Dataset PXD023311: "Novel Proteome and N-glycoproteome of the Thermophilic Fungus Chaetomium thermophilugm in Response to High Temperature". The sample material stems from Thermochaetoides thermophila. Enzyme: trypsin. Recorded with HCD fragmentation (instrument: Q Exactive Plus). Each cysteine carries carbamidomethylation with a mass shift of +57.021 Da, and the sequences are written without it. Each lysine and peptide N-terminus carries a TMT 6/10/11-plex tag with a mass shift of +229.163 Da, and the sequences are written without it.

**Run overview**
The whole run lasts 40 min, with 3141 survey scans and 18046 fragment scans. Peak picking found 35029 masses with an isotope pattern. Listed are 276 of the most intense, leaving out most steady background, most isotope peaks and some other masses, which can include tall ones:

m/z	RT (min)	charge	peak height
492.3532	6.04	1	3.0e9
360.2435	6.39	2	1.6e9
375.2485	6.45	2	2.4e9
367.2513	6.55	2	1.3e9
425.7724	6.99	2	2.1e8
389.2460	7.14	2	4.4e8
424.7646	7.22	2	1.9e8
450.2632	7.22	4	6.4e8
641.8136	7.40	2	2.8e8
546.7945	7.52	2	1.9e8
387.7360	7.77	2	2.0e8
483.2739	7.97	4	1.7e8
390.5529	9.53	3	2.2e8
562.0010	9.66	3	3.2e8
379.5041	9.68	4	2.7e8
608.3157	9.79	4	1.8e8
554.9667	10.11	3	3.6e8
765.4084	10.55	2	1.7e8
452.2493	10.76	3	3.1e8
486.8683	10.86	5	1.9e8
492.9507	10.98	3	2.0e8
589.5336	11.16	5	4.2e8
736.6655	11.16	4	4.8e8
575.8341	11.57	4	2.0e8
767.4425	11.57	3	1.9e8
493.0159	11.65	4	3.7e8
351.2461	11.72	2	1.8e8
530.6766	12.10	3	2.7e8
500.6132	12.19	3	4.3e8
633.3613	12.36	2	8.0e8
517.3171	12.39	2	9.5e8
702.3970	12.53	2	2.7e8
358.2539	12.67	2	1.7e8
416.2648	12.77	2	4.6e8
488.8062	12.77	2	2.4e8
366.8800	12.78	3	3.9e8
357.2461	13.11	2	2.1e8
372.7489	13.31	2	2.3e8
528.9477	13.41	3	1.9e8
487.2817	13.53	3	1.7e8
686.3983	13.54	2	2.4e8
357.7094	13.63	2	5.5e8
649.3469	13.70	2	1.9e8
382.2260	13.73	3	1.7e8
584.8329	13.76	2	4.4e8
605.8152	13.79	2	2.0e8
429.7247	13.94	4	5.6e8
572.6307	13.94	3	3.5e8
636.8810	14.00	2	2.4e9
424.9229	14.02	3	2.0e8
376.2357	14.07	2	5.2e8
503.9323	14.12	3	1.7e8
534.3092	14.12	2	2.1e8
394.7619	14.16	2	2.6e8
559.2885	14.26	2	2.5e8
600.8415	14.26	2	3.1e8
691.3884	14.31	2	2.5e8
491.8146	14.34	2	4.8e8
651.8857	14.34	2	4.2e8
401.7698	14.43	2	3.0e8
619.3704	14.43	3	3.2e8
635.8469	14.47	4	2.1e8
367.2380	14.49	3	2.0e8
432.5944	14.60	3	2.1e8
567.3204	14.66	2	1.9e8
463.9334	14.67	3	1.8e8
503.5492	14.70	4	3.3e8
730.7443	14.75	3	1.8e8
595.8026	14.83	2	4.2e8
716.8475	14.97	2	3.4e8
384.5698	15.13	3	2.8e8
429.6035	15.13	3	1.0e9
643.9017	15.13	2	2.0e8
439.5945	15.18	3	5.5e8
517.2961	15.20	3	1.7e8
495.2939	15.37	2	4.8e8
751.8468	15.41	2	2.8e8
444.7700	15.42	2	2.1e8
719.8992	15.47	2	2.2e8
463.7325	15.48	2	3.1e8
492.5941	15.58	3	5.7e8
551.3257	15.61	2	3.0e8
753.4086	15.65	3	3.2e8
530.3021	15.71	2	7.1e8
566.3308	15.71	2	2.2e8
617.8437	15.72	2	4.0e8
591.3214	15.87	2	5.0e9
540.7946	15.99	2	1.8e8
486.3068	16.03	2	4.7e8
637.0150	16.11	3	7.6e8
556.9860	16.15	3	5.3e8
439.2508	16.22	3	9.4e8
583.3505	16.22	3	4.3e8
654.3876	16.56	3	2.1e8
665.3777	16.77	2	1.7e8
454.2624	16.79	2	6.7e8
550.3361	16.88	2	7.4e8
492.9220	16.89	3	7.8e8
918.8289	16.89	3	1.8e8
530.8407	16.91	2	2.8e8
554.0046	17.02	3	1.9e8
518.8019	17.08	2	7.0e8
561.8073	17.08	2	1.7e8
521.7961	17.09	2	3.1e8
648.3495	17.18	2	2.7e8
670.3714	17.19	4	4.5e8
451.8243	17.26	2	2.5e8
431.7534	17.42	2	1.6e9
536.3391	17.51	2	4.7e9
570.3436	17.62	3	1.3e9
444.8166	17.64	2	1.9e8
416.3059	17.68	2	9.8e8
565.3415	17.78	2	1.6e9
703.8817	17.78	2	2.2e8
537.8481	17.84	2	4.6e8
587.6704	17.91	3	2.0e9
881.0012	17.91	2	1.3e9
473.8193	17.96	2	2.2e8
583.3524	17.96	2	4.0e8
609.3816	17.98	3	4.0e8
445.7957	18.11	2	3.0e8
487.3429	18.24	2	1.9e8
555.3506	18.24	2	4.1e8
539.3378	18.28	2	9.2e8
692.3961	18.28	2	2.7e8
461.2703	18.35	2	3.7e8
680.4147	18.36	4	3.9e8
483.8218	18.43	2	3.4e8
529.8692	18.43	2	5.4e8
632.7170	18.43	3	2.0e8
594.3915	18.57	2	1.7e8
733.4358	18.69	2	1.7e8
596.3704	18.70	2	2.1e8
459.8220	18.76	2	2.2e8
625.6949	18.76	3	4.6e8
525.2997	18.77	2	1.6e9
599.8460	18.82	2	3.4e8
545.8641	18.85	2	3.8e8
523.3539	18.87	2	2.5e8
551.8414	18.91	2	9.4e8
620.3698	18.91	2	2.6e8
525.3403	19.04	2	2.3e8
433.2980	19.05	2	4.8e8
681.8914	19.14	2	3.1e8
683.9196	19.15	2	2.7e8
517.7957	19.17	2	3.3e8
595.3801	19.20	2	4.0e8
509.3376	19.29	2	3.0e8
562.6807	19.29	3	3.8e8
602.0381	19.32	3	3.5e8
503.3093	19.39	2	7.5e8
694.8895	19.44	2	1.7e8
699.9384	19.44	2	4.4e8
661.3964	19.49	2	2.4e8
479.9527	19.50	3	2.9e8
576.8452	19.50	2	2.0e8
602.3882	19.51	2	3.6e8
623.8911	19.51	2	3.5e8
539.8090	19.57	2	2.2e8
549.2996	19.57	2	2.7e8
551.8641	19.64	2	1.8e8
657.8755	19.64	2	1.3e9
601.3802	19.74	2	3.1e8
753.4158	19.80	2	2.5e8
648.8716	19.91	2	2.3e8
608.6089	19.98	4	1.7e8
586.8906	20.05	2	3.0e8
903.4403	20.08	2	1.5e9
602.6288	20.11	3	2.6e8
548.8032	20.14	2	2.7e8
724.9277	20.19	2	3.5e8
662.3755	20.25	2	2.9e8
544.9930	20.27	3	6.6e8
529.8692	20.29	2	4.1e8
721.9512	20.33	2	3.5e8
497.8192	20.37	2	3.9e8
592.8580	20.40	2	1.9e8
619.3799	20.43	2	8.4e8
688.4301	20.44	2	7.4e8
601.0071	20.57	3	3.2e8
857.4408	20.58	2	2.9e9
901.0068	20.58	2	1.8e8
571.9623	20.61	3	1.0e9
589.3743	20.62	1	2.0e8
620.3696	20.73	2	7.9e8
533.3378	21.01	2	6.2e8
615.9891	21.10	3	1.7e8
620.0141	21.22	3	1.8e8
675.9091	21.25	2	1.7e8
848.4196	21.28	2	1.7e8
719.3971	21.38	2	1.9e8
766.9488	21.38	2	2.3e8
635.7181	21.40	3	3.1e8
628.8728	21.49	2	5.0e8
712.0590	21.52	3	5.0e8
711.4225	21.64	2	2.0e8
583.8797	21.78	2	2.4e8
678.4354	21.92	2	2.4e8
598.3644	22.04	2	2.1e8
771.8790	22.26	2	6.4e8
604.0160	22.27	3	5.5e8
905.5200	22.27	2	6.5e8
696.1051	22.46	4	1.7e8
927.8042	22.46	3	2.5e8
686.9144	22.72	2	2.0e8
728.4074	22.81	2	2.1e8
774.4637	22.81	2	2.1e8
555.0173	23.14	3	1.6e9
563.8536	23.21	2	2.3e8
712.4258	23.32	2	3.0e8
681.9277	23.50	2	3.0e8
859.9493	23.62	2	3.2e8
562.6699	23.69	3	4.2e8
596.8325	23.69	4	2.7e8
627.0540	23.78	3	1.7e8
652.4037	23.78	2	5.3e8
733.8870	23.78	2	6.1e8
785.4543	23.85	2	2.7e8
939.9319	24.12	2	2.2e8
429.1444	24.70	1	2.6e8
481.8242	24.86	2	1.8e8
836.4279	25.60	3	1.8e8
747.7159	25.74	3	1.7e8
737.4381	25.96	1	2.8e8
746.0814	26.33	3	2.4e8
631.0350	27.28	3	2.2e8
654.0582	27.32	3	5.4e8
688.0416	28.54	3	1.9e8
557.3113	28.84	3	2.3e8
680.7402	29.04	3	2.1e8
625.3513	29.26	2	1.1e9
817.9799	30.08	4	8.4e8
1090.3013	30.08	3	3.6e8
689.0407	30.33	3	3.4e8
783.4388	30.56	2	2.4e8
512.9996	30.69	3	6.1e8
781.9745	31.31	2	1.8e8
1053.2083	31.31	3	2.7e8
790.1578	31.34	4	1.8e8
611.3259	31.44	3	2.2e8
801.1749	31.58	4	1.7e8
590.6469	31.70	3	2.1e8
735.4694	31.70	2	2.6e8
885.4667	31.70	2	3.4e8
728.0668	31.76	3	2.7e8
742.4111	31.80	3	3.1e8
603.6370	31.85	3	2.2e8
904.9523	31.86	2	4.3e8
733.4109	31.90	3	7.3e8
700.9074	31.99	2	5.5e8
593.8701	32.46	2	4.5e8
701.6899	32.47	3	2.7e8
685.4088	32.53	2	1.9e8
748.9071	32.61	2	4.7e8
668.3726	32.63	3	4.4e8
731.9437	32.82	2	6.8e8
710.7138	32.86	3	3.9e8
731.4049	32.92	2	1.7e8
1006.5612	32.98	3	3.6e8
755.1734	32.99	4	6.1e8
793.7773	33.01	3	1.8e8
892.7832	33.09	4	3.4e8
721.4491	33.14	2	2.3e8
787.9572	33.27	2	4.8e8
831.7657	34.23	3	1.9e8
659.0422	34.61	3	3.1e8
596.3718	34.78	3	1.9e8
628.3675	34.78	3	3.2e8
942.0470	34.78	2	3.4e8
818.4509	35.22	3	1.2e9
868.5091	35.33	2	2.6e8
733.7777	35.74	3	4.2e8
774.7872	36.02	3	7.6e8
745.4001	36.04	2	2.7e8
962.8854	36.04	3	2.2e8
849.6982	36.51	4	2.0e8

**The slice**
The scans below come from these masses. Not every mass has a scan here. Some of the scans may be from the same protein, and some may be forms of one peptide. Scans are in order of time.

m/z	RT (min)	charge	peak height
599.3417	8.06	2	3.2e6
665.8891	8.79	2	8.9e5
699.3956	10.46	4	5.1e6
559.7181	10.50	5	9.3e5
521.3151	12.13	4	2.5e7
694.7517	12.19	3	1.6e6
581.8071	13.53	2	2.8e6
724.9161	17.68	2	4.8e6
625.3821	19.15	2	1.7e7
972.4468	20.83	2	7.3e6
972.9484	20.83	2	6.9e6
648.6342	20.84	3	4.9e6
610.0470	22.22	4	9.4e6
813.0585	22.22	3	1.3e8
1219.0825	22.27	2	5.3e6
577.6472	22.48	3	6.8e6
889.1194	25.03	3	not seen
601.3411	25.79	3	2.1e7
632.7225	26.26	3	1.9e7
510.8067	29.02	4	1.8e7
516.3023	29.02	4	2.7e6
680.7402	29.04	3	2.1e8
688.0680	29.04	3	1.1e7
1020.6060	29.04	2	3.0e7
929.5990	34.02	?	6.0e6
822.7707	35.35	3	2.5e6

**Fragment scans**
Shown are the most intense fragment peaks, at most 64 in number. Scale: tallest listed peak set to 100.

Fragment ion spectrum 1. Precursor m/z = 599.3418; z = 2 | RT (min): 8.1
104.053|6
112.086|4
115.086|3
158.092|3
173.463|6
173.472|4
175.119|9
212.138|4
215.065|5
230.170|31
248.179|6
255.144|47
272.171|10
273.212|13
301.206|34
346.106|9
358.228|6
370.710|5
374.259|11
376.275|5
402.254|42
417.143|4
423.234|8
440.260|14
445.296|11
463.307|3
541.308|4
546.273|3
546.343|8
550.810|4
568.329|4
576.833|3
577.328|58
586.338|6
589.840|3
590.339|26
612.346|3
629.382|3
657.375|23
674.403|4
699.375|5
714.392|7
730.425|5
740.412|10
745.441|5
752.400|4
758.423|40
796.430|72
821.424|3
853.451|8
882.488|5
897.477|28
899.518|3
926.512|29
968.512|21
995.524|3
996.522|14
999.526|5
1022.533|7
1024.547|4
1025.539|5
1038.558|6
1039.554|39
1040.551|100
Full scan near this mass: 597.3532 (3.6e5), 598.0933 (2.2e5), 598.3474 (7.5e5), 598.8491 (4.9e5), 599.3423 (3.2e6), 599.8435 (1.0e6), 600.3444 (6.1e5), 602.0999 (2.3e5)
Ion assignments: {"175.119": "y1 +R", "272.171": "y2 +P", "440.260": "y4 +PA", "541.308": "y5 +T", "612.346": "y6 +A", "699.375": "y7 +S", "796.430": "y8 +P", "897.477": "y9 +T", "301.206": "b1 +A", "402.254": "b2 +T", "586.338": "b4 +PS", "657.375": "b5 +A", "758.423": "b6 +T", "926.512": "b8 +PA", "158.092": "y1-NH3", "255.144": "y2-NH3", "423.234": "y4-NH3", "568.329": "b4-H2O", "740.412": "b6-H2O", "273.212": "a1", "374.259": "a2", "629.382": "a5", "730.425": "a6", "590.339": "precursor-H2O++", "112.086": "imm(R-NH3)", "230.170": "cleaved tag"}
Likeliest peptide: ATPSATPAPR (prob. 99%)
Protein: Putative SPT2 chromatin protein (CTHT_0009070, G0S080, Chaetomium thermophilum)

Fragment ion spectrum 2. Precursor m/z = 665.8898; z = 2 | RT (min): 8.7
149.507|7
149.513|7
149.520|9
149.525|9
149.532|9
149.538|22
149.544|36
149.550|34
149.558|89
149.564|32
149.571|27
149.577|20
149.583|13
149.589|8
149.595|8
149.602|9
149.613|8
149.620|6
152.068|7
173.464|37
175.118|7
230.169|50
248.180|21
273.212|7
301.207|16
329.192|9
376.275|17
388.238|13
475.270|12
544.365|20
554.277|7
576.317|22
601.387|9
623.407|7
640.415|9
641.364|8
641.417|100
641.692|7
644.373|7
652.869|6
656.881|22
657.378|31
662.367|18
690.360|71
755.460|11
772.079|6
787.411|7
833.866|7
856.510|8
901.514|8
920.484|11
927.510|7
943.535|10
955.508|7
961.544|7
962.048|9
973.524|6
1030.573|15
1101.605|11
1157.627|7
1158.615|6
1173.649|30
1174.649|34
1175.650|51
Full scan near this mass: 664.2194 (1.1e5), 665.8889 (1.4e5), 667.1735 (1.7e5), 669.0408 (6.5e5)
Ion assignments: {"376.275": "y1 +K", "544.365": "y3 +PA", "641.417": "y4 +P", "755.460": "y5 +N", "856.510": "y6 +T", "943.535": "y7 +S", "1030.573": "y8 +S", "301.207": "b1 +A", "388.238": "b2 +S", "475.270": "b3 +S", "576.317": "b4 +T", "690.360": "b5 +N", "787.411": "b6 +P", "955.508": "b8 +PA", "623.407": "y4-H2O", "273.212": "a1", "662.367": "a5", "927.510": "a8", "656.881": "precursor-H2O++", "657.378": "precursor-NH3++", "230.169": "cleaved tag"}
Likeliest peptide: ASSTNPPAK (prob. 99%)
Protein: DUF8035 domain-containing protein (CTHT_0014550, G0S1R6, Chaetomium thermophilum)

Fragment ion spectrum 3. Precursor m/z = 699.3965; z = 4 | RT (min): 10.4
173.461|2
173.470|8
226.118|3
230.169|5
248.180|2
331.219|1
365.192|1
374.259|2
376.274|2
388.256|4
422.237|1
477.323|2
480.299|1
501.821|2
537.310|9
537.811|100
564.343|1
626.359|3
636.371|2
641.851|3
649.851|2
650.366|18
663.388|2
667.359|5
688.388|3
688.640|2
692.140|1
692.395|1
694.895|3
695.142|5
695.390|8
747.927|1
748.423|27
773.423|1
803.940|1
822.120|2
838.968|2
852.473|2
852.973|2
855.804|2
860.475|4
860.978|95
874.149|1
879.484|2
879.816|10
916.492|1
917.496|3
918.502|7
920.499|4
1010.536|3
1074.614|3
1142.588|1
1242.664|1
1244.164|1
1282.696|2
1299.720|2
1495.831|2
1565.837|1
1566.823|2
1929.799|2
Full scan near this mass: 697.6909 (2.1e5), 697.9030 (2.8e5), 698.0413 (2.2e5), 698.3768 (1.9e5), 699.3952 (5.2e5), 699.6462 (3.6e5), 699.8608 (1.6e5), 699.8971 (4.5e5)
Ion assignments: {"376.274": "y1 +K", "477.323": "y2 +T", "918.502": "y6", "1010.536": "y16++", "822.120": "y18+++ +SK", "331.219": "b1 +T", "388.256": "b3++ +SK", "480.299": "b5++ +PS", "1074.614": "b6 +D", "537.811": "b6++", "1299.720": "b8 +PQ", "650.366": "b8++", "1495.831": "b10 +PV", "748.423": "b10++", "860.978": "b12++ +PQ", "626.359": "b13+++ +R", "773.423": "b17+++", "803.940": "y12-NH3++", "1282.696": "b8-NH3", "641.851": "b8-NH3++", "852.473": "b12-NH3++", "694.895": "precursor-H2O++++", "695.142": "precursor-NH3++++", "226.118": "PQ internal", "422.237": "PQPV internal", "230.169": "cleaved tag", "695.390": "precursor-NH3++++ 13C", "852.973": "b12-NH3++ 13C"}
Likeliest peptide: TSKPSDPQPVPQRPNTETK (prob. 99%)
Protein: Leucine rich repeat domain-containing protein (CTHT_0069340, G0SHA7, Chaetomium thermophilum)

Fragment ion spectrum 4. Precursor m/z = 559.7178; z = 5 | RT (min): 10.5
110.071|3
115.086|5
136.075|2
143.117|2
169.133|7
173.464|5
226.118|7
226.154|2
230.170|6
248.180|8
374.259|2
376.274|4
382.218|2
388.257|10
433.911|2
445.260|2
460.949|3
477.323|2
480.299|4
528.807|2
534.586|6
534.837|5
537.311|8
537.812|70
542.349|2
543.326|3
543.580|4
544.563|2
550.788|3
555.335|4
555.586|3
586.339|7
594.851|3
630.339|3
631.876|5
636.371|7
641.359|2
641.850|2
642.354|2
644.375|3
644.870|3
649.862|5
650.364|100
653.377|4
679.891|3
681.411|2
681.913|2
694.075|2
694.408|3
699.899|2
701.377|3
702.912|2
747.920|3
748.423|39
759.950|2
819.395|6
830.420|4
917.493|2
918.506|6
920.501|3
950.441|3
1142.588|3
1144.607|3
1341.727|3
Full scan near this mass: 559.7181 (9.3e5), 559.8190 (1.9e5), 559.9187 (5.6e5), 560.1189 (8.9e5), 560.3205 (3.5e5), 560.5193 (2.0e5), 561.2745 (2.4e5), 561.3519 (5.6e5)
Same neutral mass as scan 3, in a different charge state and at about the same time. Recurring here: that scan's b3++, b5++, b6++, b8++, b10++, y1, y2 and y6.
Ion assignments: {"376.274": "y1 +K", "477.323": "y2 +T", "918.506": "y6", "433.911": "y9+++ +PQR", "699.899": "y10++ +V", "388.257": "b3++ +TSK", "480.299": "b5++ +PS", "537.812": "b6++ +D", "586.339": "b7++ +P", "650.364": "b8++ +Q", "748.423": "b10++ +PV", "528.807": "b6-H2O++", "641.359": "b8-H2O++", "641.850": "b8-NH3++", "226.118": "PQ internal", "382.218": "PQR internal", "542.349": "SKP internal", "230.170": "cleaved tag", "642.354": "b8-NH3++ 13C"}
Likeliest peptide: TSKPSDPQPVPQRPNTETK (prob. 99%)
Protein: Leucine rich repeat domain-containing protein (CTHT_0069340, G0SHA7, Chaetomium thermophilum)

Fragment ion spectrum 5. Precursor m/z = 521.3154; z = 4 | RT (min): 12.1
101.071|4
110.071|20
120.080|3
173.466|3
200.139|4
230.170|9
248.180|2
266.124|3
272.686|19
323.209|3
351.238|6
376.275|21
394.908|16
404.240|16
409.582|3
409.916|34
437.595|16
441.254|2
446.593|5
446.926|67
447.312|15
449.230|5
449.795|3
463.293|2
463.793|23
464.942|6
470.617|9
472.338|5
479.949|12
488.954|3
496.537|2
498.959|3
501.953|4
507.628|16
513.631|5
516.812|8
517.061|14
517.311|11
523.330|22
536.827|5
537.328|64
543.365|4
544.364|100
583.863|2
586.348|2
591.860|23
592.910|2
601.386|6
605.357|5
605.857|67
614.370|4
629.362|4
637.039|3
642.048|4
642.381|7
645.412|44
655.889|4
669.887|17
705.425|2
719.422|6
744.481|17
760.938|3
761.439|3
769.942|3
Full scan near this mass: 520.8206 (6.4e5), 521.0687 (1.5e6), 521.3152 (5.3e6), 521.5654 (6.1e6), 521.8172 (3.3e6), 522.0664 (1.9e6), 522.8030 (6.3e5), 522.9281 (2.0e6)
Ion assignments: {"376.275": "y1 +K", "447.312": "y2 +A", "544.364": "y3 +P", "272.686": "y3++", "645.412": "y4 +T", "323.209": "y4++", "744.481": "y5 +V", "351.238": "b3++ +GGK", "463.793": "b5++ +PQ", "537.328": "b6++ +F", "605.857": "b7++ +H", "404.240": "b7+++", "669.887": "b8++ +Q", "446.926": "b8+++", "719.422": "b9++ +V", "479.949": "b9+++", "769.942": "b10++ +T", "513.631": "b10+++", "760.938": "b10-H2O++", "516.812": "precursor-H2O++++", "517.061": "precursor-NH3++++", "266.124": "HQ internal", "101.071": "imm(Q)", "110.071": "imm(H)", "120.080": "imm(F)", "230.170": "cleaved tag", "517.311": "precursor-NH3++++ 13C", "761.439": "b10-H2O++ 13C"}
Likeliest peptide: GGKPQFHQVTPAK (prob. 99%)
Protein: Amidophosphoribosyltransferase (CTHT_0062440, G0SE51, Chaetomium thermophilum)

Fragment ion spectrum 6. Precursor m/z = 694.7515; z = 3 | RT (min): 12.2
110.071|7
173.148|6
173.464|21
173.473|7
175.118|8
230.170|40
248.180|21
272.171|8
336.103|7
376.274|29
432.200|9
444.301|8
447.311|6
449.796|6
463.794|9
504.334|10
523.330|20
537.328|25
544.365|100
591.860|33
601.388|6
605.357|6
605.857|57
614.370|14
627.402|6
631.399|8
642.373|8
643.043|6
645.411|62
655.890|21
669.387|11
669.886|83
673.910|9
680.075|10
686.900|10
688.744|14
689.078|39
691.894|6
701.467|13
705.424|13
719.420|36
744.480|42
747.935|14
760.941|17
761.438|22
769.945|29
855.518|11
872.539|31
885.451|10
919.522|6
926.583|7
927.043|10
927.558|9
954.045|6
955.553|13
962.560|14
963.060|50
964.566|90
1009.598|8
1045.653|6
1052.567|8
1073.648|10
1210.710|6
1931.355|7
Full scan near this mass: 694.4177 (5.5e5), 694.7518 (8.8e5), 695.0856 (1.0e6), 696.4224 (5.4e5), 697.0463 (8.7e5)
Same neutral mass as scan 5, in a different charge state and at about the same time. The peaks in common include scan 5's b8++, b9++, b10++, y1, y2, y3, y4 and y5.
Ion assignments: {"376.274": "y1 +K", "447.311": "y2 +A", "544.365": "y3 +P", "645.411": "y4 +T", "744.480": "y5 +V", "872.539": "y6 +Q", "1009.598": "y7 +H", "701.467": "b3 +GGK", "926.583": "b5 +PQ", "463.794": "b5++", "1073.648": "b6 +F", "537.328": "b6++", "1210.710": "b7 +H", "605.857": "b7++", "669.886": "b8++ +Q", "719.420": "b9++ +V", "769.945": "b10++ +T", "627.402": "y4-H2O", "855.518": "y6-NH3", "760.941": "b10-H2O++", "761.438": "b10-NH3++", "1045.653": "a6", "688.744": "precursor-H2O+++", "689.078": "precursor-NH3+++", "110.071": "imm(H)", "230.170": "cleaved tag"}
Likeliest peptide: GGKPQFHQVTPAK (prob. 99%)
Protein: Amidophosphoribosyltransferase (CTHT_0062440, G0SE51, Chaetomium thermophilum)

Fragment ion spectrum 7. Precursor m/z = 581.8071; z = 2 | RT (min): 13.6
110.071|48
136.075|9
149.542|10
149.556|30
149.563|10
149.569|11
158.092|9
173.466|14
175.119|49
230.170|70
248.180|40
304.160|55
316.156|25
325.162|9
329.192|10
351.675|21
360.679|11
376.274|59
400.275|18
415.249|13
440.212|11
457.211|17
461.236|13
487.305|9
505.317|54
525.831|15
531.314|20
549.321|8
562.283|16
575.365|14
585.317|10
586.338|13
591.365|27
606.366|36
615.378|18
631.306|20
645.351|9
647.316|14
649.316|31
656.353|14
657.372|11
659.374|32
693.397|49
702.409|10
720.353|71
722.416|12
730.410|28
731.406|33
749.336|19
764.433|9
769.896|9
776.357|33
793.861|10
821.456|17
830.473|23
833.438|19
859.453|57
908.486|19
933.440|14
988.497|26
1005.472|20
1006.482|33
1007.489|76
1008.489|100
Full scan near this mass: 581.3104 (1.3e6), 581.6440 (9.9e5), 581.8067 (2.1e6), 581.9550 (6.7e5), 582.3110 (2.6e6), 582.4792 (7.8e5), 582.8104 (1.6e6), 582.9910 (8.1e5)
Ion assignments: {"175.119": "y1 +R", "304.160": "y2 +E", "400.275": "b2 +GL", "531.314": "b3 +M", "659.374": "b4 +Q", "730.410": "b5 +A", "859.453": "b6 +E", "988.497": "b7 +E", "158.092": "y1-NH3", "230.170": "cleaved tag"}
Likeliest peptide: GLMQAEER (prob. 99%)
Protein: ATP-binding cassette transporter protein YOR1-like protein (CTHT_0062200, G0SE28, Chaetomium thermophilum)

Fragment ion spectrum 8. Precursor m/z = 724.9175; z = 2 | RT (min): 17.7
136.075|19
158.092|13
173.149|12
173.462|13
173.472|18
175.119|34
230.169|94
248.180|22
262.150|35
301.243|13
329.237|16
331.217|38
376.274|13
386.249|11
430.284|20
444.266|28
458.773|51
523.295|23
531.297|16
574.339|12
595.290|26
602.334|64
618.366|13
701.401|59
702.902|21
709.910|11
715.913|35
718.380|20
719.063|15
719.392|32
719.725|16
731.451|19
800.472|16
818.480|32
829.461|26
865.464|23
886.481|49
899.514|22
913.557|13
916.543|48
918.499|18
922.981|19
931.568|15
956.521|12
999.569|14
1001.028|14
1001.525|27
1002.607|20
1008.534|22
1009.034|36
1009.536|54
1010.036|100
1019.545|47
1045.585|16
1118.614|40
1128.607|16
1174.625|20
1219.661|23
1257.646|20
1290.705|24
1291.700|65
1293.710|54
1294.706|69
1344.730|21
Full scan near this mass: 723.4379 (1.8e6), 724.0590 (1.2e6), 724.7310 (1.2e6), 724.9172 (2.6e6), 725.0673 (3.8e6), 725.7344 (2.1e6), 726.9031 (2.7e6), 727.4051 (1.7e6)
Ion assignments: {"175.119": "y1 +R", "718.380": "y7", "918.499": "y9 +SL", "1019.545": "y10 +T", "1118.614": "y11 +V", "331.217": "b1 +T", "430.284": "b2 +V", "618.366": "b4 +TS", "731.451": "b5 +L", "818.480": "b6 +S", "931.568": "b7 +L", "1002.607": "b8 +A", "158.092": "y1-NH3", "800.472": "b6-H2O", "913.557": "b7-H2O", "715.913": "precursor-H2O++", "230.169": "cleaved tag"}
Likeliest peptide: TVTSLSLASQGR (prob. 99%)
Protein: U3 small nucleolar RNA-associated protein 15 C-terminal domain-containing protein (CTHT_0063870, G0SEI5, Chaetomium thermophilum)

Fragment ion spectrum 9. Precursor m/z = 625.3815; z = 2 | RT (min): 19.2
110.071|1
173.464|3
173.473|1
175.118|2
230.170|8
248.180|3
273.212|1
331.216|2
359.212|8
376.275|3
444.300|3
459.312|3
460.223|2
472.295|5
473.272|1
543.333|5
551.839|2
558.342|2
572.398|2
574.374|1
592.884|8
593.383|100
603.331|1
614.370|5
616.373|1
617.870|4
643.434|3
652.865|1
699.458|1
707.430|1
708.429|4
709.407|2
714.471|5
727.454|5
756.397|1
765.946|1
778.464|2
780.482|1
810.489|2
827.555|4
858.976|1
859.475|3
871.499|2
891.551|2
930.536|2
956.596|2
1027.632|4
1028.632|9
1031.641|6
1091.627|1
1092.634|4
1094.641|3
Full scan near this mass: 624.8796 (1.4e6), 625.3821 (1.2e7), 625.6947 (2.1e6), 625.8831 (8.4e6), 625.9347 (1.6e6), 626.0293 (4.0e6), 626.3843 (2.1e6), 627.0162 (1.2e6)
Ion assignments: {"376.275": "y1 +K", "707.430": "y4 +ALM[Oxidation]", "778.464": "y5 +A", "891.551": "y6 +I", "359.212": "b1 +E", "472.295": "b2 +I", "543.333": "b3 +A", "614.370": "b4 +A", "727.454": "b5 +L", "459.312": "y2-CH4SO", "572.398": "y3-CH4SO", "643.434": "y4-CH4SO", "714.471": "y5-CH4SO", "827.555": "y6-CH4SO", "810.489": "b6-CH4SO", "331.216": "a1", "444.300": "a2", "699.458": "a5", "593.383": "precursor-CH4SO++", "616.373": "precursor-H2O++", "230.170": "cleaved tag"}
Likeliest peptide: EIAALM[Oxidation]K (prob. 99%)
Protein: Aspartate aminotransferase (CTHT_0031520, G0S4M3, Chaetomium thermophilum)

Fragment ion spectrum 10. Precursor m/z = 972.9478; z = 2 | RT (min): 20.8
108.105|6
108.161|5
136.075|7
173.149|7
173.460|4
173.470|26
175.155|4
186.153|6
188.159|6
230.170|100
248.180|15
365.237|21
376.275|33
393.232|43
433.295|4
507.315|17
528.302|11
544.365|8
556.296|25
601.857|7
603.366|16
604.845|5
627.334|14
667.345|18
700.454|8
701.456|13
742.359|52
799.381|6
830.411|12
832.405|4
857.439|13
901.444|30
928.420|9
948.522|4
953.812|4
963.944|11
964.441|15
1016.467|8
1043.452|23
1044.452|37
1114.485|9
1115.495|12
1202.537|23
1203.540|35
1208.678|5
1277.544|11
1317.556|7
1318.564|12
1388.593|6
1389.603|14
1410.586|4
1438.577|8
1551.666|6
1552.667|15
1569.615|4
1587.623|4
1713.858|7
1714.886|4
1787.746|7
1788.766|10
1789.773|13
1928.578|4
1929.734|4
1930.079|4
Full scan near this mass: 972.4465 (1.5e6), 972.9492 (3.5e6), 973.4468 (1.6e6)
Ion assignments: {"376.275": "y1 +K", "507.315": "y2 +M", "667.345": "y3 +C", "830.411": "y4 +Y", "901.444": "y5 +A", "1016.467": "y6 +D", "1202.537": "y8 +GE", "1317.556": "y9 +D", "1388.593": "y10 +A", "1551.666": "y11 +Y", "393.232": "b1 +Y", "556.296": "b2 +Y", "627.334": "b3 +A", "742.359": "b4 +D", "799.381": "b5 +G", "928.420": "b6 +E", "1043.452": "b7 +D", "1114.485": "b8 +A", "1277.544": "b9 +Y", "365.237": "a1", "528.302": "a2", "963.944": "precursor-NH3++", "136.075": "imm(Y)", "230.170": "cleaved tag", "964.441": "precursor-NH3++ 13C", "1044.452": "b7 13C", "1115.495": "b8 13C", "1203.540": "y8 13C", "1318.564": "y9 13C", "1389.603": "y10 13C", "1552.667": "y11 13C"}
Likeliest peptide: YYADGEDAYCMK via the M+1 peak (prob. 99%)
Protein: N-acetyltransferase domain-containing protein (CTHT_0063490, G0SEE8, Chaetomium thermophilum)

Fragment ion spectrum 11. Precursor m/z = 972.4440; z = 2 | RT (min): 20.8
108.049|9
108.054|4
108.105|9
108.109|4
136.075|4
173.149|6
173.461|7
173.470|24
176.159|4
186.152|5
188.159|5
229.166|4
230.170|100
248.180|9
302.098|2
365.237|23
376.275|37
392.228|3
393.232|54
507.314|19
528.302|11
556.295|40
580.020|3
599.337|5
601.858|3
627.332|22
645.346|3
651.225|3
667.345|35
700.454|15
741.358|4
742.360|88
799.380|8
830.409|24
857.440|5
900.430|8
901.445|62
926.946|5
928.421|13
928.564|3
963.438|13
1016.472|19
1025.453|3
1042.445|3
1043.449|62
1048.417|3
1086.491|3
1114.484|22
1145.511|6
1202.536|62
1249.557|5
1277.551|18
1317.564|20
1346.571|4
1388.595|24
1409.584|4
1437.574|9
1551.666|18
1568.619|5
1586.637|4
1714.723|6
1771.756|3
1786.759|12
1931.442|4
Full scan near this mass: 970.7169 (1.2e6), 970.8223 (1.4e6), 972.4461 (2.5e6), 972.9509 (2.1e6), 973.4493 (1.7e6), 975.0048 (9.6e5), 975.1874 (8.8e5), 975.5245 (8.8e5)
Ion assignments: {"376.275": "y1 +K", "507.314": "y2 +M", "667.345": "y3 +C", "830.409": "y4 +Y", "901.445": "y5 +A", "1016.472": "y6 +D", "1145.511": "y7 +E", "1202.536": "y8 +G", "1317.564": "y9 +D", "1388.595": "y10 +A", "1551.666": "y11 +Y", "393.232": "b1 +Y", "556.295": "b2 +Y", "627.332": "b3 +A", "742.360": "b4 +D", "799.380": "b5 +G", "928.421": "b6 +E", "1043.449": "b7 +D", "1114.484": "b8 +A", "1277.551": "b9 +Y", "1437.574": "b10 +C", "1568.619": "b11 +M", "365.237": "a1", "528.302": "a2", "599.337": "a3", "900.430": "a6", "1086.491": "a8", "1249.557": "a9", "1409.584": "a10", "963.438": "precursor-H2O++", "302.098": "DGE internal", "136.075": "imm(Y)", "230.170": "cleaved tag"}
Likeliest peptide: YYADGEDAYCMK (prob. 99%)
Protein: N-acetyltransferase domain-containing protein (CTHT_0063490, G0SEE8, Chaetomium thermophilum)

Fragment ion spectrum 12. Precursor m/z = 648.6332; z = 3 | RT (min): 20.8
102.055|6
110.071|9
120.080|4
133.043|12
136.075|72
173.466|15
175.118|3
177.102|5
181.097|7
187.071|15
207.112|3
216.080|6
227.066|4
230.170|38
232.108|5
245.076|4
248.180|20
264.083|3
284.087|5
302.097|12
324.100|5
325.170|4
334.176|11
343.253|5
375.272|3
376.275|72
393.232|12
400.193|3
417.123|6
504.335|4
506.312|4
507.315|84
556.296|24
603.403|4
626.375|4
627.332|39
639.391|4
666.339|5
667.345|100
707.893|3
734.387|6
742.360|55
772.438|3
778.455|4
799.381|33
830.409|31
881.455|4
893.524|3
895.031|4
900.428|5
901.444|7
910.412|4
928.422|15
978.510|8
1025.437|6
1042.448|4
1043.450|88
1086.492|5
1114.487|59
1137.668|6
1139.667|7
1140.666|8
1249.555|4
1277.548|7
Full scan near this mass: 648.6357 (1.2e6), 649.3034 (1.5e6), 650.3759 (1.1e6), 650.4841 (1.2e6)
Same neutral mass as scan 11, at another charge and at about the same time. Shared peaks include scan 11's b7, b8, b9, y1, y2, y3, y4 and y5.
Ion assignments: {"376.275": "y1 +K", "507.315": "y2 +M", "667.345": "y3 +C", "334.176": "y3++", "830.409": "y4 +Y", "901.444": "y5 +A", "393.232": "b1 +Y", "556.296": "b2 +Y", "627.332": "b3 +A", "742.360": "b4 +D", "799.381": "b5 +G", "928.422": "b6 +E", "1043.450": "b7 +D", "1114.487": "b8 +A", "1277.548": "b9 +Y", "910.412": "b6-H2O", "1025.437": "b7-H2O", "900.428": "a6", "1086.492": "a8", "1249.555": "a9", "187.071": "AD internal", "227.066": "ED-H2O internal", "245.076": "ED internal", "284.087": "DGE-H2O internal", "302.097": "DGE internal", "324.100": "YC internal", "417.123": "DGED internal", "102.055": "imm(E)", "133.043": "imm(C(cam))", "136.075": "imm(Y)", "230.170": "cleaved tag"}
Likeliest peptide: YYADGEDAYCMK (prob. 99%)
Protein: N-acetyltransferase domain-containing protein (CTHT_0063490, G0SEE8, Chaetomium thermophilum)

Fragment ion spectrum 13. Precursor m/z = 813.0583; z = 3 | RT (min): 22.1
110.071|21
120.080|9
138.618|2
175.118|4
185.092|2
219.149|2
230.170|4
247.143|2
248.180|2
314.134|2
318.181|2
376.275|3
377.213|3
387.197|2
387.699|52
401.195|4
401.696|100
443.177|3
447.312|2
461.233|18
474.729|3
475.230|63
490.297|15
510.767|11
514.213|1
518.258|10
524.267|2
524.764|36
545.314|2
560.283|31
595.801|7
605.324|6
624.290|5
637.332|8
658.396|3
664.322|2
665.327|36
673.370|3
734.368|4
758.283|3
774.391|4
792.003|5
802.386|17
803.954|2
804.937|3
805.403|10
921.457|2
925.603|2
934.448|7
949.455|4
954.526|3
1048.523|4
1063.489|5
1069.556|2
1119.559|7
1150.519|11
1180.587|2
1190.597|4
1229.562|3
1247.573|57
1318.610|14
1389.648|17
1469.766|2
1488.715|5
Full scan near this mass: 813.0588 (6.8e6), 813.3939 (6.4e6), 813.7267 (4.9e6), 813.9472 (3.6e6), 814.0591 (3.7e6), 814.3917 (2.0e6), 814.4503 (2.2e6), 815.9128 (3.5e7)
Ion assignments: {"175.118": "y1 +R", "377.213": "y3 +TT", "490.297": "y4 +I", "605.324": "y5 +D", "734.368": "y6 +E", "805.403": "y7 +A", "934.448": "y8 +E", "1063.489": "y9 +E", "1150.519": "y10 +S", "1247.573": "y11 +P", "624.290": "y11++", "1318.610": "y12 +A", "1389.648": "y13 +A", "1488.715": "y14 +V", "518.258": "b3 +AGC", "665.327": "b4 +F", "802.386": "b5 +H", "401.696": "b5++", "949.455": "b6 +F", "475.230": "b6++", "1048.523": "b7 +V", "524.764": "b7++", "1119.559": "b8 +A", "560.283": "b8++", "1190.597": "b9 +A", "595.801": "b9++", "1229.562": "y11-H2O", "637.332": "a4", "774.391": "a5", "921.457": "a6", "185.092": "PS internal", "219.149": "FV-CO internal", "247.143": "FV internal", "314.134": "PSE internal", "318.181": "FVA internal", "443.177": "PSEE internal", "514.213": "PSEEA internal", "110.071": "imm(H)", "120.080": "imm(F)", "230.170": "cleaved tag"}
Likeliest peptide: AGCFHFVAAPSEEAEDITTR (prob. 99%)
Protein: Aspartate aminotransferase (CTHT_0031520, G0S4M3, Chaetomium thermophilum)

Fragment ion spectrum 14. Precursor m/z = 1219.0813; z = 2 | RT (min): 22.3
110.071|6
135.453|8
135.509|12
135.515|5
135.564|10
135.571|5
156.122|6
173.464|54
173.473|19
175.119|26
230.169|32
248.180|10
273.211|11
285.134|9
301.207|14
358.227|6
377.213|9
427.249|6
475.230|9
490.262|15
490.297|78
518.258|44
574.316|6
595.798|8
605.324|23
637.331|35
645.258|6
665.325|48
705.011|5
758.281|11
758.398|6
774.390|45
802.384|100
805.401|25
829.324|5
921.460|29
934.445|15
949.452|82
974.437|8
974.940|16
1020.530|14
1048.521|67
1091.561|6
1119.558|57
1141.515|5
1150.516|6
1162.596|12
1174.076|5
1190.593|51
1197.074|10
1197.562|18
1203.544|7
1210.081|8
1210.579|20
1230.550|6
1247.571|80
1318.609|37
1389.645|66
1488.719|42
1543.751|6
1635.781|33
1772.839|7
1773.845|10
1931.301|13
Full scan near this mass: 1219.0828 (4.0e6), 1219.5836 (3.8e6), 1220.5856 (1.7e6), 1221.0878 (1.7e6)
Same neutral mass as scan 13, at another charge and at about the same time. Shared peaks include that scan's y5, y7, y8, y10, y11, y12, y13 and y14.
Ion assignments: {"175.119": "y1 +R", "377.213": "y3 +TT", "490.297": "y4 +I", "605.324": "y5 +D", "805.401": "y7 +AE", "934.445": "y8 +E", "1150.516": "y10 +SE", "1247.571": "y11 +P", "1318.609": "y12 +A", "1389.645": "y13 +A", "1488.719": "y14 +V", "1635.781": "y15 +F", "1772.839": "y16 +H", "301.207": "b1 +A", "358.227": "b2 +G", "518.258": "b3 +C", "665.325": "b4 +F", "802.384": "b5 +H", "949.452": "b6 +F", "1048.521": "b7 +V", "1119.558": "b8 +A", "1190.593": "b9 +A", "974.437": "b16++", "1230.550": "y11-NH3", "273.211": "a1", "490.262": "a3", "637.331": "a4", "774.390": "a5", "921.460": "a6", "1020.530": "a7", "1091.561": "a8", "1162.596": "a9", "1210.081": "precursor-H2O++", "1210.579": "precursor-NH3++", "285.134": "FH internal", "110.071": "imm(H)", "230.169": "cleaved tag", "974.940": "b16++ 13C", "1773.845": "y16 13C"}
Likeliest peptide: AGCFHFVAAPSEEAEDITTR (prob. 99%)
Protein: Aspartate aminotransferase (CTHT_0031520, G0S4M3, Chaetomium thermophilum)

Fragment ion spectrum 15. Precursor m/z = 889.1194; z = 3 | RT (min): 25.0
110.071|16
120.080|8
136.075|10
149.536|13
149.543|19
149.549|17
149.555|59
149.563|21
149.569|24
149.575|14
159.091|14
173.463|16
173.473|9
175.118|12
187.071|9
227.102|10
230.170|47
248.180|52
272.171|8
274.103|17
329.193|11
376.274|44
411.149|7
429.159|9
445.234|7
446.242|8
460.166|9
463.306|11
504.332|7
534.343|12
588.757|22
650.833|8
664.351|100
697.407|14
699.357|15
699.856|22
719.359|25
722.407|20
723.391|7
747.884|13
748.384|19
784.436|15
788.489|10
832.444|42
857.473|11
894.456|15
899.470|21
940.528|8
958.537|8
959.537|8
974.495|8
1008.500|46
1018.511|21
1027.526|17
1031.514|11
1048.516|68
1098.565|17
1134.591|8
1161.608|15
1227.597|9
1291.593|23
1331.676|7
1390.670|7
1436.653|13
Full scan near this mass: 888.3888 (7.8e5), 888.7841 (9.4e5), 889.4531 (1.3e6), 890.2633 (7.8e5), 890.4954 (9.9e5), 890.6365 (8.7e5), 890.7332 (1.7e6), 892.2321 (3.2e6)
Ion assignments: {"175.118": "y1 +R", "272.171": "y2 +P", "664.351": "y6", "1048.516": "y10", "1161.608": "y11 +I", "719.359": "b4", "832.444": "b5 +L", "1018.511": "b7 +GE", "1291.593": "b10 +SAD", "1390.670": "b11 +V", "1227.597": "b10-CH4SO", "274.103": "GES internal", "110.071": "imm(H)", "230.170": "cleaved tag"}
Likeliest peptide: NM[Oxidation]DLLGESADVIIPTADPGTHPR via the M+1 peak (prob. 90%)
Protein: U3 small nucleolar RNA-associated protein 15 C-terminal domain-containing protein (CTHT_0063870, G0SEI5, Chaetomium thermophilum)

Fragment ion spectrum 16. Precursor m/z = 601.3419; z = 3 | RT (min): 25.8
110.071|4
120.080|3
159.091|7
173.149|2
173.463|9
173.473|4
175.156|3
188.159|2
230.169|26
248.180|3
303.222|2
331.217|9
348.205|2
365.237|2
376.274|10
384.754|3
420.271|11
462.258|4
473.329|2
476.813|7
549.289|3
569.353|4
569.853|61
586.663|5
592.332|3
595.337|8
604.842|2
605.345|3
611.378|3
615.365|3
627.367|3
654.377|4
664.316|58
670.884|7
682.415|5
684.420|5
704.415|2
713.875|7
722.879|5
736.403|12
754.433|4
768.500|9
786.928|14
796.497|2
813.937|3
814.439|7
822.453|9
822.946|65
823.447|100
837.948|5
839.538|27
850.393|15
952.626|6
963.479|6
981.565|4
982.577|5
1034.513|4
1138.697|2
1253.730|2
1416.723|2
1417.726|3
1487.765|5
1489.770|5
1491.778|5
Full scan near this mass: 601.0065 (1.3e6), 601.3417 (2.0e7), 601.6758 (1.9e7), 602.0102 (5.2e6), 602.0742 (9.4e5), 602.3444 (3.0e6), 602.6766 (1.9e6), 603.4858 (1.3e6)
Ion assignments: {"376.274": "y1 +K", "814.439": "y4 +E[Cation:Na]MR", "1253.730": "y8", "627.367": "y8++", "670.884": "y9++ +S", "736.403": "y10++ +M", "331.217": "b1 +T", "462.258": "b2 +M", "549.289": "b3 +S", "713.875": "b10++", "303.222": "a1", "595.337": "precursor-H2O+++", "230.169": "cleaved tag"}
Likeliest peptide: TMSGRIIEMRK with a sodium ion in place of a proton (+21.982 Da); the site is not settled (prob. 40%)
Protein: Aspartate aminotransferase (CTHT_0031520, G0S4M3, Chaetomium thermophilum), if the peptide is right

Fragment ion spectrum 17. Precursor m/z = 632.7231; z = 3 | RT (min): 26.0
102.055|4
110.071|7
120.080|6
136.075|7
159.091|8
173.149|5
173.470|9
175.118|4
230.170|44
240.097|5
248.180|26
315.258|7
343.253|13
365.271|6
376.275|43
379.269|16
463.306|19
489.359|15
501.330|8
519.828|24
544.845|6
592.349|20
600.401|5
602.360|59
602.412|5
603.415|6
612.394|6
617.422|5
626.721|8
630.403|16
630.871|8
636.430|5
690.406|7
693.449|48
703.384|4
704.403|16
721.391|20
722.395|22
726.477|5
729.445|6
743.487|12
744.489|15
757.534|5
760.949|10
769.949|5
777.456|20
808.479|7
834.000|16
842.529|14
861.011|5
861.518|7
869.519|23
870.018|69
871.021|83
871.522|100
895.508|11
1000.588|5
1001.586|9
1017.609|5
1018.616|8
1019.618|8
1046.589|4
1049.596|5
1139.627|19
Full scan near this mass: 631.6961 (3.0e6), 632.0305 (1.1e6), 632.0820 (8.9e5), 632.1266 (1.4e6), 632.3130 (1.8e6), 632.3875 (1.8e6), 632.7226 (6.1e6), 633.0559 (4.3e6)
Ion assignments: {"376.275": "y1 +K", "489.359": "y2 +I", "636.430": "y3 +F", "693.449": "y4 +G", "808.479": "y5 +N[Deamidated]", "895.508": "y6 +S", "1139.627": "y8 +PF", "777.456": "y10++ +GK", "343.253": "b1 +L", "757.534": "b3 +GK", "379.269": "b3++", "501.330": "b5++ +PF", "544.845": "b6++ +S", "602.360": "b7++ +N[Deamidated]", "630.871": "b8++ +G", "704.403": "b9++ +F", "760.949": "b10++ +I", "315.258": "a1", "626.721": "precursor-H2O+++", "120.080": "imm(F)", "230.170": "cleaved tag"}
Likeliest peptide: LGKPFSN[Deamidated]GFIK (prob. 99%)
Protein: Amidophosphoribosyltransferase (CTHT_0062440, G0SE51, Chaetomium thermophilum)

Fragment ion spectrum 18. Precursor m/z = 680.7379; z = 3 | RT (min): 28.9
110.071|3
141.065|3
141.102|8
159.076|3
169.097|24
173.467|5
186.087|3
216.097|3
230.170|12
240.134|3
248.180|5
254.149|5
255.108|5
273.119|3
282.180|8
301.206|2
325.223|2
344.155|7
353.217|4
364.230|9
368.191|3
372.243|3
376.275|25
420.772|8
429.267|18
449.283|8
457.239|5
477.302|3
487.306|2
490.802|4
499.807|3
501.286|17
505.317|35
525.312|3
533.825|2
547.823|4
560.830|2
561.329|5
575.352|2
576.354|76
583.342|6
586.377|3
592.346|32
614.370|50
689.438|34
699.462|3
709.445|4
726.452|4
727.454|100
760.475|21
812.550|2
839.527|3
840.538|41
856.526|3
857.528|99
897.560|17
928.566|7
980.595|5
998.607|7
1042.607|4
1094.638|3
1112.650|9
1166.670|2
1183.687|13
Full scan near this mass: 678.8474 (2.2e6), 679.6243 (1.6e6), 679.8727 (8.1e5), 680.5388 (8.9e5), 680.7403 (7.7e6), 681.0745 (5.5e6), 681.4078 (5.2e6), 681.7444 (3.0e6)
Ion assignments: {"376.275": "y1 +K", "505.317": "y2 +E", "576.354": "y3 +A", "689.438": "y4 +I", "760.475": "y5 +A", "857.528": "y6 +P", "429.267": "y6++", "928.566": "y7 +A", "1042.607": "y8 +N", "301.206": "b1 +A", "372.243": "b2 +A", "501.286": "b3 +E", "614.370": "b4 +L", "727.454": "b5 +L", "840.538": "b6 +L", "897.560": "b7 +G", "998.607": "b8 +T", "1112.650": "b9 +N", "1183.687": "b10 +A", "487.306": "y2-H2O", "709.445": "b5-H2O", "980.595": "b8-H2O", "1094.638": "b9-H2O", "1166.670": "b10-NH3", "586.377": "a4", "699.462": "a5", "141.065": "GT-H2O internal", "141.102": "AP-CO internal", "159.076": "GT internal", "169.097": "AP internal", "186.087": "NA internal", "216.097": "TN internal", "240.134": "APA internal", "255.108": "GTN-H2O internal", "273.119": "GTN internal", "282.180": "PAI internal", "344.155": "GTNA internal", "353.217": "APAI internal", "230.170": "cleaved tag"}
Likeliest peptide: AAELLLGTNAPAIAEK (prob. 99%)
Protein: Aspartate aminotransferase (CTHT_0031520, G0S4M3, Chaetomium thermophilum)

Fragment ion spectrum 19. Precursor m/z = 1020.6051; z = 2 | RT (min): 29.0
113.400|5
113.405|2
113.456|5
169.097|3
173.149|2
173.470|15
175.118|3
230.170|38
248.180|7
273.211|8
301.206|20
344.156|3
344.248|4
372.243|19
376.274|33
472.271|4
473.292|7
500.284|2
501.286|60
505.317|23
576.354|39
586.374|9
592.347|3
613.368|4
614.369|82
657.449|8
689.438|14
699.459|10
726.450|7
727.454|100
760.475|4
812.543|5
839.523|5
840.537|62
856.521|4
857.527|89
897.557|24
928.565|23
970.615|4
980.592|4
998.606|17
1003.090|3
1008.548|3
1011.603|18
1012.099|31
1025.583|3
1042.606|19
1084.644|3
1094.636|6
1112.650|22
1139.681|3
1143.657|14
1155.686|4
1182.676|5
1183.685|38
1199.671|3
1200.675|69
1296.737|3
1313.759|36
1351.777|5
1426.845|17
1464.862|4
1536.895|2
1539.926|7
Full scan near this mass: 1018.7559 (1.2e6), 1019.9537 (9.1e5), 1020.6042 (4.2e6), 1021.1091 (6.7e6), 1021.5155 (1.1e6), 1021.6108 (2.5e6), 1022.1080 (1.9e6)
Same neutral mass as scan 18, at another charge and at about the same time. Recurring here: scan 18's y1, y2, y3, y4, y5, y6, y7 and y8.
Ion assignments: {"376.274": "y1 +K", "505.317": "y2 +E", "576.354": "y3 +A", "689.438": "y4 +I", "760.475": "y5 +A", "857.527": "y6 +P", "928.565": "y7 +A", "1042.606": "y8 +N", "1143.657": "y9 +T", "1200.675": "y10 +G", "1313.759": "y11 +L", "1426.845": "y12 +L", "1539.926": "y13 +L", "301.206": "b1 +A", "372.243": "b2 +A", "501.286": "b3 +E", "614.369": "b4 +L", "727.454": "b5 +L", "840.537": "b6 +L", "897.557": "b7 +G", "998.606": "b8 +T", "1112.650": "b9 +N", "1183.685": "b10 +A", "1351.777": "b12 +PA", "1464.862": "b13 +I", "839.523": "y6-H2O", "1025.583": "y8-NH3", "1296.737": "y11-NH3", "980.592": "b8-H2O", "1094.636": "b9-H2O", "273.211": "a1", "344.248": "a2", "473.292": "a3", "586.374": "a4", "699.459": "a5", "812.543": "a6", "970.615": "a8", "1155.686": "a10", "1011.603": "precursor-H2O++", "1012.099": "precursor-NH3++", "169.097": "AP internal", "344.156": "GTNA internal", "230.170": "cleaved tag"}
Likeliest peptide: AAELLLGTNAPAIAEK (prob. 99%)
Protein: Aspartate aminotransferase (CTHT_0031520, G0S4M3, Chaetomium thermophilum)

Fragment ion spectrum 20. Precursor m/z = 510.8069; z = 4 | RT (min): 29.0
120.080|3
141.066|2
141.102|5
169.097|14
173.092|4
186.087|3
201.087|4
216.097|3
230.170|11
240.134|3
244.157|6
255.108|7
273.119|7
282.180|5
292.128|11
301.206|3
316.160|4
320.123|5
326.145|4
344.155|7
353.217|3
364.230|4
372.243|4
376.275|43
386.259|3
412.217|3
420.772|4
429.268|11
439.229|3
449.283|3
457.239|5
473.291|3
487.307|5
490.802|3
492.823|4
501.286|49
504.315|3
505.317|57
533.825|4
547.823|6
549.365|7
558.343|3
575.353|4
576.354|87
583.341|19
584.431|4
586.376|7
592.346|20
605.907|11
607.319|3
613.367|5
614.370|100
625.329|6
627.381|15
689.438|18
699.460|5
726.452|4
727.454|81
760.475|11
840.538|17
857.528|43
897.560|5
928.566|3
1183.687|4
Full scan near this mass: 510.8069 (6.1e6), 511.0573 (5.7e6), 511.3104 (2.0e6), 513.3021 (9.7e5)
Same neutral mass as scan 19, in a different charge state and at about the same time. Shared peaks include scan 19's b10, y1, y2, y3, y4, y5, y6 and y7.
Ion assignments: {"376.275": "y1 +K", "505.317": "y2 +E", "576.354": "y3 +A", "689.438": "y4 +I", "760.475": "y5 +A", "857.528": "y6 +P", "429.268": "y6++", "928.566": "y7 +A", "301.206": "b1 +A", "372.243": "b2 +A", "501.286": "b3 +E", "614.370": "b4 +L", "727.454": "b5 +L", "840.538": "b6 +L", "897.560": "b7 +G", "1183.687": "b10 +TNA", "487.307": "y2-H2O", "244.157": "y2-H2O++", "558.343": "y3-H2O", "473.291": "a3", "586.376": "a4", "699.460": "a5", "141.102": "AP-CO internal", "169.097": "AP internal", "173.092": "AE-CO internal", "186.087": "NA internal", "201.087": "AE internal", "216.097": "TN internal", "240.134": "APA internal", "255.108": "GTN-H2O internal", "273.119": "GTN internal", "282.180": "PAI internal", "344.155": "GTNA internal", "353.217": "APAI internal", "230.170": "cleaved tag"}
Likeliest peptide: AAELLLGTNAPAIAEK (prob. 99%)
Protein: Aspartate aminotransferase (CTHT_0031520, G0S4M3, Chaetomium thermophilum)

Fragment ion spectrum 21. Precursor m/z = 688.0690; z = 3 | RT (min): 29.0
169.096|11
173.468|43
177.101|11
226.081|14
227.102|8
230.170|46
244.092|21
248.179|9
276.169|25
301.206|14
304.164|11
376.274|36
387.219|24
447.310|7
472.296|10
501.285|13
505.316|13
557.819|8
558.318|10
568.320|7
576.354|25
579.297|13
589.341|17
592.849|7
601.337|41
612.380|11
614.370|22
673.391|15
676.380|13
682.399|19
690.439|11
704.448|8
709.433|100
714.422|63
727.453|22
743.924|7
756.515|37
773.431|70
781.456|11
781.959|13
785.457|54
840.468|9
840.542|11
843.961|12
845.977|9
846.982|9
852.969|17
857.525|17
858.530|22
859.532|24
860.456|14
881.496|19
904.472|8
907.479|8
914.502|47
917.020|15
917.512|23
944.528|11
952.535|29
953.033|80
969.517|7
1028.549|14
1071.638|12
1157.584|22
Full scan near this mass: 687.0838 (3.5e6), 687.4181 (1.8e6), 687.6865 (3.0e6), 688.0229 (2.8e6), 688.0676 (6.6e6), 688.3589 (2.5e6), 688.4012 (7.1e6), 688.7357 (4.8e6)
Ion assignments: none made
Likeliest peptide: no reliable match

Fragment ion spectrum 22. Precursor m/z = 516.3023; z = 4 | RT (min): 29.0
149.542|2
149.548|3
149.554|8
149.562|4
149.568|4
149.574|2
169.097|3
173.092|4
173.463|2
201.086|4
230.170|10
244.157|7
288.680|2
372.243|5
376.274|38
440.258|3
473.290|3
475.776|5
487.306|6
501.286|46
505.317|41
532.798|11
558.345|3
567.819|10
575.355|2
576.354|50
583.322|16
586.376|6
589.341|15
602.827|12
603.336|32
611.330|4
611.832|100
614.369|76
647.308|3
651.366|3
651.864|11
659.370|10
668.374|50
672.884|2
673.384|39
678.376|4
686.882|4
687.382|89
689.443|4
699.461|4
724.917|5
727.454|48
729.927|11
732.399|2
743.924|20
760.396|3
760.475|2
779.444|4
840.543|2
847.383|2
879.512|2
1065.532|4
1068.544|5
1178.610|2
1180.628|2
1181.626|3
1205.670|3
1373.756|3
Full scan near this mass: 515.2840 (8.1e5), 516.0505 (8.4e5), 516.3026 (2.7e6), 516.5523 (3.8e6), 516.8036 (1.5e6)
Ion assignments: none made
Likeliest peptide: unidentified

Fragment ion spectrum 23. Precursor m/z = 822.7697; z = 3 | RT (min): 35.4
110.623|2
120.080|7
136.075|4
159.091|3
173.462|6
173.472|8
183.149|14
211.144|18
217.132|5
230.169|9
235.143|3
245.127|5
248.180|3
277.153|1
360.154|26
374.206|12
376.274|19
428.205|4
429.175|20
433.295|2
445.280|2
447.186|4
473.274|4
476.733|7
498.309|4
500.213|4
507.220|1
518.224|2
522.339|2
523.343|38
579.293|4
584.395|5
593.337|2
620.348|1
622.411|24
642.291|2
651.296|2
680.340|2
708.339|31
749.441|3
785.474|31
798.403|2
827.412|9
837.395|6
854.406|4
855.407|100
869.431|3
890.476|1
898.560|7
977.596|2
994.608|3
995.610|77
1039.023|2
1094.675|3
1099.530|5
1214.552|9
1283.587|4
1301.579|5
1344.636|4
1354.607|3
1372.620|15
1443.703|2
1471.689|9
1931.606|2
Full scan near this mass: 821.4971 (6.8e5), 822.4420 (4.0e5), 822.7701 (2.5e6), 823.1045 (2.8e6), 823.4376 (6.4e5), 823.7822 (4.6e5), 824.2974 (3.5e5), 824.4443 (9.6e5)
Ion assignments: {"376.274": "y1 +K", "523.343": "y2 +F", "622.411": "y3 +V", "785.474": "y4 +Y", "898.560": "y5 +L", "995.610": "y6 +P", "498.309": "y6++", "1094.675": "y7 +V", "579.293": "b3 +GYE", "708.339": "b4 +E", "855.407": "b5 +F", "1099.530": "b7 +PF", "1214.552": "b8 +D", "1301.579": "b9 +S", "1372.620": "b10 +A", "1471.689": "b11 +V", "837.395": "b5-H2O", "1354.607": "b10-H2O", "680.340": "a4", "827.412": "a5", "1344.636": "a10", "1443.703": "a11", "183.149": "PL-CO internal", "211.144": "PL internal", "217.132": "FP-CO internal", "245.127": "FP internal", "277.153": "LY internal", "360.154": "PFD internal", "374.206": "PLY internal", "447.186": "PFDS internal", "473.274": "VPLY internal", "507.220": "FPFD internal", "518.224": "PFDSA internal", "120.080": "imm(F)", "136.075": "imm(Y)", "230.169": "cleaved tag"}
Likeliest peptide: GYEEFPFDSAVPLYVFK (prob. 99%)
Protein: Leucine rich repeat domain-containing protein (CTHT_0069340, G0SHA7, Chaetomium thermophilum)

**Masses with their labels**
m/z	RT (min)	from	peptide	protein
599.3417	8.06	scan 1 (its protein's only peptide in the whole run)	ATPSATPAPR	Putative SPT2 chromatin protein (G0S080) (rests on one peptide)
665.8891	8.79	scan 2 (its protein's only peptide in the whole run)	ASSTNPPAK	DUF8035 domain-containing protein (G0S1R6) (rests on one peptide)
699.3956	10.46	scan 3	TSKPSDPQPVPQRPNTETK	Leucine rich repeat domain-containing protein (G0SHA7)
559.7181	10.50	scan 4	TSKPSDPQPVPQRPNTETK	Leucine rich repeat domain-containing protein (G0SHA7)
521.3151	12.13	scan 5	GGKPQFHQVTPAK	Amidophosphoribosyltransferase (G0SE51)
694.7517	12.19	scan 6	GGKPQFHQVTPAK	Amidophosphoribosyltransferase (G0SE51)
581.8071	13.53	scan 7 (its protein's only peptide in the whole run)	GLMQAEER	ATP-binding cassette transporter protein YOR1-like protein (G0SE28) (rests on one peptide)
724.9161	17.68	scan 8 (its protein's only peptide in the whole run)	TVTSLSLASQGR	U3 small nucleolar RNA-associated protein 15 C-terminal domain-containing protein (G0SEI5) (rests on one peptide)
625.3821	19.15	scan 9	EIAALM[Oxidation]K	Aspartate aminotransferase (G0S4M3)
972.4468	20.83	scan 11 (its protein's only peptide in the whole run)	YYADGEDAYCMK	N-acetyltransferase domain-containing protein (G0SEE8) (rests on one peptide)
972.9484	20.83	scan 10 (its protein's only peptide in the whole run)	YYADGEDAYCMK via the M+1 peak	N-acetyltransferase domain-containing protein (G0SEE8) (rests on one peptide)
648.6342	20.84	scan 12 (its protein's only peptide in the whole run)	YYADGEDAYCMK	N-acetyltransferase domain-containing protein (G0SEE8) (rests on one peptide)
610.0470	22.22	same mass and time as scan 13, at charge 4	AGCFHFVAAPSEEAEDITTR	Aspartate aminotransferase (G0S4M3)
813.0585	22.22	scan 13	AGCFHFVAAPSEEAEDITTR	Aspartate aminotransferase (G0S4M3)
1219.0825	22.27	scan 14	AGCFHFVAAPSEEAEDITTR	Aspartate aminotransferase (G0S4M3)
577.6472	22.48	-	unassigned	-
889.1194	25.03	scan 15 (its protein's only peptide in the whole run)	NM[Oxidation]DLLGESADVIIPTADPGTHPR via the M+1 peak	U3 small nucleolar RNA-associated protein 15 C-terminal domain-containing protein (G0SEI5) (rests on one peptide)
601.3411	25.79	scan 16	TMSGRIIEMRK, carrying a sodium ion in place of a proton (+21.982 Da) at an undetermined site (only a guess)	Aspartate aminotransferase (G0S4M3), if the peptide is right
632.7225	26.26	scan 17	LGKPFSN[Deamidated]GFIK	Amidophosphoribosyltransferase (G0SE51)
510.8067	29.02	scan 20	AAELLLGTNAPAIAEK	Aspartate aminotransferase (G0S4M3)
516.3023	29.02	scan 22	unassigned	-
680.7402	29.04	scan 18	AAELLLGTNAPAIAEK	Aspartate aminotransferase (G0S4M3)
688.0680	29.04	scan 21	unassigned	-
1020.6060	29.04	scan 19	AAELLLGTNAPAIAEK	Aspartate aminotransferase (G0S4M3)
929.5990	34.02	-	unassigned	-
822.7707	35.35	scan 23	GYEEFPFDSAVPLYVFK	Leucine rich repeat domain-containing protein (G0SHA7)

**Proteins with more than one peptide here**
- Scans 3, 4 and 23: 2 peptides of Leucine rich repeat domain-containing protein (CTHT_0069340, G0SHA7, Chaetomium thermophilum). These scans cover residues 221-237 and 727-745 of its 903 residues.
- Scans 5, 6 and 17: 2 peptides of Amidophosphoribosyltransferase (CTHT_0062440, G0SE51, Chaetomium thermophilum). These scans cover residues 243-255 and 327-337 of its 576 residues.
- Scans 8 and 15: 2 peptides of U3 small nucleolar RNA-associated protein 15 C-terminal domain-containing protein (CTHT_0063870, G0SEI5, Chaetomium thermophilum). These scans cover residues 275-286 and 393-415 of its 557 residues.
- Scans 9, 13, 14, 18, 19 and 20: 3 peptides of Aspartate aminotransferase (CTHT_0031520, G0S4M3, Chaetomium thermophilum). These scans cover residues 120-135, 242-248 and 302-321 of its 450 residues. Scan 16 may belong here too.